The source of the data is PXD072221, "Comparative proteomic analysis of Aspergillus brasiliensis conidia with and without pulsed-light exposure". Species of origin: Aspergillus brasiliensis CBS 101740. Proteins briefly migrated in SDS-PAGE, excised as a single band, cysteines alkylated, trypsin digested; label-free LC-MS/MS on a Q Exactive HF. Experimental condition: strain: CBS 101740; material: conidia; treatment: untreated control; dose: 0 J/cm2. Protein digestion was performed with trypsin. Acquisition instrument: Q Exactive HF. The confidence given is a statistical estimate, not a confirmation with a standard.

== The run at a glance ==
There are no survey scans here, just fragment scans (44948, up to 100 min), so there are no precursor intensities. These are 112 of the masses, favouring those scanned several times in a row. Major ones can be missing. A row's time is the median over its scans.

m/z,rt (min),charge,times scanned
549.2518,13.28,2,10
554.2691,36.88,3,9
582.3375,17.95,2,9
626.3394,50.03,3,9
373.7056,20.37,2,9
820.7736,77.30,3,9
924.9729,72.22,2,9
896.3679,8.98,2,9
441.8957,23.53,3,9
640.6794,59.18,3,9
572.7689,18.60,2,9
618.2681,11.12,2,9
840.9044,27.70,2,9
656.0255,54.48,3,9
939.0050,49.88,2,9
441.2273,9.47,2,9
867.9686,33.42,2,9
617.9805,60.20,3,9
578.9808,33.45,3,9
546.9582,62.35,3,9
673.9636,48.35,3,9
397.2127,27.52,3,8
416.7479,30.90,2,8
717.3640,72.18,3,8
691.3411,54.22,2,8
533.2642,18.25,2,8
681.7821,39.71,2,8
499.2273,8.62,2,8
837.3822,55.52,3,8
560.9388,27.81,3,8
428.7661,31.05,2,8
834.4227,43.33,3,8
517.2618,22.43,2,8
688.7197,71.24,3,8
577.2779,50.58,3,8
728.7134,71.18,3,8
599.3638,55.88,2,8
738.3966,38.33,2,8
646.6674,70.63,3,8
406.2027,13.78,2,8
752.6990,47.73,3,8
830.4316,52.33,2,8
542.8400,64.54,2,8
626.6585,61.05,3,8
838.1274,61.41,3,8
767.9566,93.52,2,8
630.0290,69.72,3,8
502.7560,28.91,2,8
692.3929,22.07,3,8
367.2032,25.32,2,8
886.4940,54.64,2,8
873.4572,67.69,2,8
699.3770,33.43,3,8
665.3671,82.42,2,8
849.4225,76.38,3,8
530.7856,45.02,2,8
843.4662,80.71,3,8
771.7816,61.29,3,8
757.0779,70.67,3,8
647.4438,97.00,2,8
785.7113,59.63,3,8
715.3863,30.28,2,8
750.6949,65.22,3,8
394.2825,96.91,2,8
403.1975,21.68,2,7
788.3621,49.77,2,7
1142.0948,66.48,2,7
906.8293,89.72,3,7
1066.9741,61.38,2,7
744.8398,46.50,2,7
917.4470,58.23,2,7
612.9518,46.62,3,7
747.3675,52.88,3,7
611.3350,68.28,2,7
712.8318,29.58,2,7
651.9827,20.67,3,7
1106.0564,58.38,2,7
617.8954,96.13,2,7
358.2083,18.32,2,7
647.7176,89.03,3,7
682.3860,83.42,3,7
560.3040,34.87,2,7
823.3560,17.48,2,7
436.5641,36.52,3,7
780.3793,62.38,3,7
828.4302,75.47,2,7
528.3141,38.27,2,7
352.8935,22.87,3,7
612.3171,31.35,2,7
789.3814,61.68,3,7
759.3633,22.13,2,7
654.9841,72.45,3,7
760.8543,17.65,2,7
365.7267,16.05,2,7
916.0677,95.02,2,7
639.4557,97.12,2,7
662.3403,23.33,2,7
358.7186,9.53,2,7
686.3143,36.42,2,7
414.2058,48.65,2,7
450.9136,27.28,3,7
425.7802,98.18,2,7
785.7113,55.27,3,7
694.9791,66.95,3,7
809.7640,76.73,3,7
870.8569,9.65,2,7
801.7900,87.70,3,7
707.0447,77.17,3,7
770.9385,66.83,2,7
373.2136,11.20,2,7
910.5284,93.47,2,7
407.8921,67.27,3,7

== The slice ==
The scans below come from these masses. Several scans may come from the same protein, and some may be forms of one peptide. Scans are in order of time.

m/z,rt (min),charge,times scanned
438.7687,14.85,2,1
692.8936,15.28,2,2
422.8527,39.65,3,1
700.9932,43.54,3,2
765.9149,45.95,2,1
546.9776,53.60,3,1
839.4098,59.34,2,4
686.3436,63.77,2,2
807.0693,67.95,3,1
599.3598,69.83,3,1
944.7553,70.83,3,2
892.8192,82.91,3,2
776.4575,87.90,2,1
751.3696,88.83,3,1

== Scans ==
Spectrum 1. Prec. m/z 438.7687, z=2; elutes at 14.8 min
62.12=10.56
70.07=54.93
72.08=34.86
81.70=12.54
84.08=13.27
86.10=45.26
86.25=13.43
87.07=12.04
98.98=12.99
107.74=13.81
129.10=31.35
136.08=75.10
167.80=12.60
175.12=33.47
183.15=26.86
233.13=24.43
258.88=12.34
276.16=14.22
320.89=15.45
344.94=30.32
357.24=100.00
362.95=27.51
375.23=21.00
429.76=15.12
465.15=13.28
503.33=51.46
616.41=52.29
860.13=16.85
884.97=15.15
Putative IDs:
1. YPLKVTR: 99%
Peak annotations: 70.07 -> imm P | 72.08 -> imm V | 84.08 -> imm K-NH3 | 86.10 -> imm L/I | 136.08 -> imm Y | 175.12 -> y1 | 233.13 -> a2 | 276.16 -> y2 | 357.24 -> y6++ | 375.23 -> y3 | 429.76 -> p-H2O++ | 503.33 -> y4 | 616.41 -> y5

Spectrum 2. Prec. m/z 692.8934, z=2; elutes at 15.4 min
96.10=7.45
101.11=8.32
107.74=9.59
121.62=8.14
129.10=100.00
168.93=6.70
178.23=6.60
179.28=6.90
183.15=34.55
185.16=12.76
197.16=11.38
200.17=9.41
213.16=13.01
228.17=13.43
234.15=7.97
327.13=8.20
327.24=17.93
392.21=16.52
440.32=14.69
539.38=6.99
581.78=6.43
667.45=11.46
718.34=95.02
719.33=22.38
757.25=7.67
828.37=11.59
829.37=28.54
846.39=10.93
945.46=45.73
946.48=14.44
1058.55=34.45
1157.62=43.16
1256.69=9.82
Putative IDs:
1. KVVIVQPNDTGSK: 99%
Peak annotations: 101.11 -> a1 | 129.10 -> y1-H2O | 185.16 -> internal-VI-CO | 200.17 -> a2 | 213.16 -> internal-VI | 228.17 -> b2 | 234.15 -> y2 | 327.24 -> b3 | 392.21 -> y4 | 440.32 -> b4 | 539.38 -> b5 | 667.45 -> b6 | 718.34 -> y7 | 828.37 -> y8-H2O | 829.37 -> y8-NH3 | 846.39 -> y8 | 945.46 -> y9 | 1058.55 -> y10 | 1157.62 -> y11 | 1256.69 -> y12

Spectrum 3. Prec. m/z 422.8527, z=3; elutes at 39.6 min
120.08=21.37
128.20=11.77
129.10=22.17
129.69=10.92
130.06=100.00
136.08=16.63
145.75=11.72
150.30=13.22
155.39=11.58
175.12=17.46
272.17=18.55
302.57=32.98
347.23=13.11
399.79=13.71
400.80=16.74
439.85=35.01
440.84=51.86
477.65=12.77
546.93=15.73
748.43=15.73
Putative IDs: unknown

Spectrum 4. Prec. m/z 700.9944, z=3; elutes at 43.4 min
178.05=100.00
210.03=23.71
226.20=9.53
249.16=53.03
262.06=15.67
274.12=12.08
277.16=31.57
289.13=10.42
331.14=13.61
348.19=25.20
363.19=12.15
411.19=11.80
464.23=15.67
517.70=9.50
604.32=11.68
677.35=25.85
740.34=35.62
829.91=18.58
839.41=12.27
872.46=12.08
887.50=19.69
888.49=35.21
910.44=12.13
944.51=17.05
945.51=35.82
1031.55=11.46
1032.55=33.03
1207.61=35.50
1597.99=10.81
Putative IDs:
1. YIAAPSGSQNDSAVFETSEK: 90%
Peak annotations: 249.16 -> a2 | 277.16 -> b2 | 348.19 -> b3 | 363.19 -> y3 | 464.23 -> y4 | 740.34 -> y6 | 839.41 -> y7

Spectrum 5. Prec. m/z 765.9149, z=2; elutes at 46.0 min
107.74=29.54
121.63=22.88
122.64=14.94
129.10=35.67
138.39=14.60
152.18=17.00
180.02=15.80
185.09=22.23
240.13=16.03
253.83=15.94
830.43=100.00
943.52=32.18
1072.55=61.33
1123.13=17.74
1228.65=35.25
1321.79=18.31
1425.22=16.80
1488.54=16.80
Putative IDs:
1. TTVGVELPETQTVR picked at isotope +1: 90%
Peak annotations: 185.09 -> b2-H2O | 830.43 -> y7 | 943.52 -> y8 | 1072.55 -> y9 | 1228.65 -> y11

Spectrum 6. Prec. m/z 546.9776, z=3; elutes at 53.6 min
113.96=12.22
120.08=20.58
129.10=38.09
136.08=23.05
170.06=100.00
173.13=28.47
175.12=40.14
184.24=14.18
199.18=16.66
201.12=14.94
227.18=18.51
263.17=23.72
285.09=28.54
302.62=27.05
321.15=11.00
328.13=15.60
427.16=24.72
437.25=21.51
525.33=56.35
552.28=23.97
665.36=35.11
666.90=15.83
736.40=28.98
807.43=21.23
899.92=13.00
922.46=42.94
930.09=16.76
Putative IDs:
1. LLLNLIGM(+15.99)NDPPRR picked at isotope +1: 30%
2. other: 70%
Peak annotations: 175.12 -> y1 | 199.18 -> a2 | 227.18 -> b2 | 263.17 -> y4++ | 525.33 -> y4 | 736.40 -> y6-H2O

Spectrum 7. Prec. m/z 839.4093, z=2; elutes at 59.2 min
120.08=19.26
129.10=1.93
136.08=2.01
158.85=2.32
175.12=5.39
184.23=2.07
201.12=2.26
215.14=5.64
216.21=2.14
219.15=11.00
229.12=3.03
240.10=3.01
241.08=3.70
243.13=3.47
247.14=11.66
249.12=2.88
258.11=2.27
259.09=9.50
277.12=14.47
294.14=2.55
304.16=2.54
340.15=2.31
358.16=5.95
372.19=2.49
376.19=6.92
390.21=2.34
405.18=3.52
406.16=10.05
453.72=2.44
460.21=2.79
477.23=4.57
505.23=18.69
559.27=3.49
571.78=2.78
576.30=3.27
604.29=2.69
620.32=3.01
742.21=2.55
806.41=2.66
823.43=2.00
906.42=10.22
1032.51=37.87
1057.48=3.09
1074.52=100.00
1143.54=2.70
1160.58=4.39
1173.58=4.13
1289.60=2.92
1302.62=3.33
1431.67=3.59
Putative IDs:
1. VFEEVPAPFTQEER: 99%
Peak annotations: 120.08 -> imm F | 175.12 -> y1 | 201.12 -> internal-EV-CO | 219.15 -> a2 | 229.12 -> internal-EV | 240.10 -> internal-QE-H2O | 247.14 -> b2 | 249.12 -> internal-FT | 258.11 -> internal-QE | 259.09 -> internal-EE | 277.12 -> internal-FE | 304.16 -> y2 | 340.15 -> internal-EEV-H2O | 358.16 -> internal-EEV | 376.19 -> b3 | 406.16 -> internal-FEE | 453.72 -> y7++ | 477.23 -> a4 | 505.23 -> b4 | 576.30 -> a5 | 604.29 -> b5 | 906.42 -> y7 | 1057.48 -> y9-NH3 | 1074.52 -> y9 | 1173.58 -> y10 | 1302.62 -> y11 | 1431.67 -> y12

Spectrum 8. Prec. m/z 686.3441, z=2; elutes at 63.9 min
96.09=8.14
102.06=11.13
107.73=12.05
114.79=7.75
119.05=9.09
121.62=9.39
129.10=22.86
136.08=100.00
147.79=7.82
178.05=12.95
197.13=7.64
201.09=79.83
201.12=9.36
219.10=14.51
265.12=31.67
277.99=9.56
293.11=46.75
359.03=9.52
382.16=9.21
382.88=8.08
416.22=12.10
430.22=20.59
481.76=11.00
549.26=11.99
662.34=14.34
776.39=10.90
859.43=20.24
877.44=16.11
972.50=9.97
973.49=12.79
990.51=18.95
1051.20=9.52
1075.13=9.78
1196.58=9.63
Putative IDs:
1. ASKDFLNTLYEA: 99%
Peak annotations: 102.06 -> imm E | 136.08 -> imm Y | 201.09 -> y2-H2O | 219.10 -> y2 | 265.12 -> internal-YE-CO | 293.11 -> internal-YE | 382.16 -> y3 | 430.22 -> b8-H2O++ | 549.26 -> b5 | 662.34 -> b6 | 776.39 -> b7 | 859.43 -> b8-H2O | 877.44 -> b8 | 972.50 -> b9-H2O | 973.49 -> b9-NH3 | 990.51 -> b9 | 1196.58 -> y10-NH3

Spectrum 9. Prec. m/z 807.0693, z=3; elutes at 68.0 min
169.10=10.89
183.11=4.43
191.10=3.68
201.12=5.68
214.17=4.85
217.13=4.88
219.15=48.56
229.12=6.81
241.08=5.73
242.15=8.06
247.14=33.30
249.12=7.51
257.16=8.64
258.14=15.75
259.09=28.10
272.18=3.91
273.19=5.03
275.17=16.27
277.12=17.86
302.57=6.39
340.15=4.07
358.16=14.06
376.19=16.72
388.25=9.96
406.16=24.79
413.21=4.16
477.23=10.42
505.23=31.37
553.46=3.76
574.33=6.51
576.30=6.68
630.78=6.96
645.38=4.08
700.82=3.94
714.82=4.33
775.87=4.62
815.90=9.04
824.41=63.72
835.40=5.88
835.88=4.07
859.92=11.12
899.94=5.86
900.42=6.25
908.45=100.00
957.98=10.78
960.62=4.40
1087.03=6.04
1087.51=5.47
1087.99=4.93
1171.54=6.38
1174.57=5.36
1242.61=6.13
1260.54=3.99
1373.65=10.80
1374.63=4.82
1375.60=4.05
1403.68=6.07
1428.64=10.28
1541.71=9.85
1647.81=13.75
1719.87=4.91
Compared with scan 7, this peptide measures about 741.38 Da heavier. Shared peaks include that scan's b2, b3 and b4. Shifted by that mass, divided by the ion's charge: scan 7's y7 to 1647.81 (y13 here), y7++ to 824.41 (y13++ here).
Putative IDs:
1. VFEEVPAPFTQEERDAWLQK: 99%
Peak annotations: 169.10 -> internal-PA | 201.12 -> internal-EV-CO | 219.15 -> a2 | 229.12 -> internal-EV | 241.08 -> internal-EE-H2O | 242.15 -> internal-LQ | 247.14 -> b2 | 249.12 -> internal-FT | 257.16 -> y2-H2O | 258.14 -> y2-NH3 | 259.09 -> internal-EE | 275.17 -> y2 | 277.12 -> internal-FE | 340.15 -> internal-EEV-H2O | 358.16 -> internal-EEV | 376.19 -> b3 | 388.25 -> y3 | 406.16 -> internal-FEE | 413.21 -> internal-PAPF | 477.23 -> a4 | 505.23 -> b4 | 574.33 -> y4 | 645.38 -> y5 | 775.87 -> y12++ | 815.90 -> y13-NH3++ | 824.41 -> y13++ | 859.92 -> y14++ | 899.94 -> y15-NH3++ | 908.45 -> y15++ | 957.98 -> y16++ | 1087.03 -> y18++ | 1174.57 -> y9 | 1374.63 -> b12 | 1403.68 -> y11 | 1647.81 -> y13

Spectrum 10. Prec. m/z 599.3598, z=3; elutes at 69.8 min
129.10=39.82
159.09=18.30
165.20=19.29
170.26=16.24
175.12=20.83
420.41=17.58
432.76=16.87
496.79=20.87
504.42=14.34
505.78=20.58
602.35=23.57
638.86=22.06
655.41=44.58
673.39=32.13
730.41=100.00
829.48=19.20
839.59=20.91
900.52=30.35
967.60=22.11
Putative IDs:
1. TKAAVALLQAVGAGADLVK: 90%
Peak annotations: 129.10 -> y1-H2O | 505.78 -> y11-H2O++ | 602.35 -> y6 | 655.41 -> b7 | 673.39 -> y7 | 730.41 -> y8 | 829.48 -> y9 | 900.52 -> y10 | 967.60 -> b10

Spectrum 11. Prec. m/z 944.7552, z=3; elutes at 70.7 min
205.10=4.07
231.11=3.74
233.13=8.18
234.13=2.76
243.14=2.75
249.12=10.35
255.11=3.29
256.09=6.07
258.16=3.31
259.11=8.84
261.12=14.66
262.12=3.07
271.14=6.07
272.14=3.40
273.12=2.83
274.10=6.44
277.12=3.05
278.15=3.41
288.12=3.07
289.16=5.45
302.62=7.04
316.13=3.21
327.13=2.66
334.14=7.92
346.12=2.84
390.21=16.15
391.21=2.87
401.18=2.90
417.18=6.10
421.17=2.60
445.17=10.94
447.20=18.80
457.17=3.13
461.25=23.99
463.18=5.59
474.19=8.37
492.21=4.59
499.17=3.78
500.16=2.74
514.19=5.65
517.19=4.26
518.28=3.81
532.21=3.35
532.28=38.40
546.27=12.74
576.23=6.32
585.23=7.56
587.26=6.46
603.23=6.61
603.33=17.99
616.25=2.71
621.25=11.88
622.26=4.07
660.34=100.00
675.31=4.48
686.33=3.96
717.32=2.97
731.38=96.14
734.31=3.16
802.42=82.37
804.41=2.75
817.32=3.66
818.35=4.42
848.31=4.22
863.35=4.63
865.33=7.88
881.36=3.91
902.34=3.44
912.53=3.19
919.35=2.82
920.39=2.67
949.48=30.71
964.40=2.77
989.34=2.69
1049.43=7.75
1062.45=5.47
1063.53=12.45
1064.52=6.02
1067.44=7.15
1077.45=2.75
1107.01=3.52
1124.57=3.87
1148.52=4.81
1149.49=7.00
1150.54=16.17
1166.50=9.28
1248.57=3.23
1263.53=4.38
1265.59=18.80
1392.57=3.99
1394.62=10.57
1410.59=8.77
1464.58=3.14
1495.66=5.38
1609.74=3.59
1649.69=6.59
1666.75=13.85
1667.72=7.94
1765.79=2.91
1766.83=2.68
Putative IDs: unassigned

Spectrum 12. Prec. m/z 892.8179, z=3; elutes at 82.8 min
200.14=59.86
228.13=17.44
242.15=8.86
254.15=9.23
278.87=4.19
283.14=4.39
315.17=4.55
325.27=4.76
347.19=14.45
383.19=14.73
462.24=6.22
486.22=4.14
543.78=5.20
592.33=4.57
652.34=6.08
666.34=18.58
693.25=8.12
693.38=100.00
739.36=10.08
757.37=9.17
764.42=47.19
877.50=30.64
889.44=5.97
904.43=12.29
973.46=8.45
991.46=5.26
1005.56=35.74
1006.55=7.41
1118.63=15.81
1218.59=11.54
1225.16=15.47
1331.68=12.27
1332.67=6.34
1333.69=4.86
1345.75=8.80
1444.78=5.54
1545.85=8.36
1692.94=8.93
Putative IDs:
1. NIPGVETSSVFSLNLLQLAPGGHLGR: 90%
Peak annotations: 200.14 -> a2 | 228.13 -> b2 | 242.15 -> internal-LQ | 254.15 -> internal-PGV | 283.14 -> internal-APGG | 315.17 -> internal-SLN | 347.19 -> y7++ | 383.19 -> internal-PGVE | 693.38 -> y7 | 764.42 -> y8 | 877.50 -> y9 | 1005.56 -> y10 | 1118.63 -> y11 | 1218.59 -> b12 | 1225.16 -> y24++ | 1331.68 -> b13 | 1345.75 -> y13 | 1692.94 -> y16

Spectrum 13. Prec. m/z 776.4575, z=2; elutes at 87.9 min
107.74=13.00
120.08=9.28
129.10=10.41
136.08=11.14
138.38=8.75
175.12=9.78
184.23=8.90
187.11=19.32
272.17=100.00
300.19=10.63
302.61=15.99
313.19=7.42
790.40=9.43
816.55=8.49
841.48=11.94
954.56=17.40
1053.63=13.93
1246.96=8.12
Putative IDs:
1. SVLAQVLIEIVDPR: 99%
Peak annotations: 175.12 -> y1 | 187.11 -> b2 | 272.17 -> y2 | 300.19 -> b3 | 313.19 -> internal-LAQ | 841.48 -> y7 | 954.56 -> y8 | 1053.63 -> y9

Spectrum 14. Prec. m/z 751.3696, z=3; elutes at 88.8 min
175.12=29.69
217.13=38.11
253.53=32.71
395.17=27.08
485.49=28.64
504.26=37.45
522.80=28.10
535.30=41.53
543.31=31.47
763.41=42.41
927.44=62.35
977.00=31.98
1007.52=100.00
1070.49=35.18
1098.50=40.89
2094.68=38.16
Putative IDs:
1. LGEVAVSSDAFFPFIDNVFR, carrying a sodium ion in place of a proton (+21.982 Da) at an undetermined site: 40%
2. other: 60%
Peak annotations: 175.12 -> y1 | 504.26 -> y8++ | 535.30 -> y4 | 763.41 -> y6 | 927.44 -> y16++ | 977.00 -> y17++ | 1007.52 -> y8 | 1098.50 -> b11

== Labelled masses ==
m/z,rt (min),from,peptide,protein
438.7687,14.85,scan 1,YPLKVTR,60S ribosomal protein L27 (A0A1L9UG51)
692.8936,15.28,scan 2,KVVIVQPNDTGSK,60S ribosomal protein L27 (A0A1L9UG51)
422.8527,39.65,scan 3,unlabelled,-
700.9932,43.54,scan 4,YIAAPSGSQNDSAVFETSEK,MGS-like domain-containing protein (A0A1L9UI06)
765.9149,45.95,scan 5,TTVGVELPETQTVR picked at isotope +1,-
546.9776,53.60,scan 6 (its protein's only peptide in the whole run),LLLNLIGM(+15.99)NDPPRR picked at isotope +1 (only a guess),"Nuclear pore complex protein (A0A1L9UQ88), if the peptide is right (rests on one peptide)"
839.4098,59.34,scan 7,VFEEVPAPFTQEER,MGS-like domain-containing protein (A0A1L9UI06)
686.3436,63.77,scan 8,ASKDFLNTLYEA,Large ribosomal subunit protein uL4 (A0A1L9UCZ0)
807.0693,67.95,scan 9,VFEEVPAPFTQEERDAWLQK,MGS-like domain-containing protein (A0A1L9UI06)
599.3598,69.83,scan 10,TKAAVALLQAVGAGADLVK,Large ribosomal subunit protein uL4 (A0A1L9UCZ0)
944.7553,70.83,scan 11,unlabelled,-
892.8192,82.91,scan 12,NIPGVETSSVFSLNLLQLAPGGHLGR,Large ribosomal subunit protein uL4 (A0A1L9UCZ0)
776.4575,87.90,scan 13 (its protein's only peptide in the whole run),SVLAQVLIEIVDPR,Nuclear pore complex protein (A0A1L9UQ88) (rests on one peptide)
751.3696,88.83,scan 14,"LGEVAVSSDAFFPFIDNVFR and a sodium ion in place of a proton (+21.982 Da), position not fixed by the fragments (only a guess)","MGS-like domain-containing protein (A0A1L9UI06), if the peptide is right"

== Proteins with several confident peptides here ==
- Scans 1 and 2: 2 peptides of 60S ribosomal protein L27 (ASPBRDRAFT_31532, A0A1L9UG51). These scans cover residues 18-30 and 45-51 of its 132 residues.
- Scans 4, 7 and 9: 3 peptides of MGS-like domain-containing protein (ASPBRDRAFT_44222, A0A1L9UI06). These scans cover residues 514-533 and 561-580 of its 595 residues. Scan 14 may belong here too.
- Scans 8, 10 and 12: 3 peptides of Large ribosomal subunit protein uL4 (ASPBRDRAFT_45745, A0A1L9UCZ0). These scans cover residues 124-142, 186-211 and 319-330 of its 330 residues.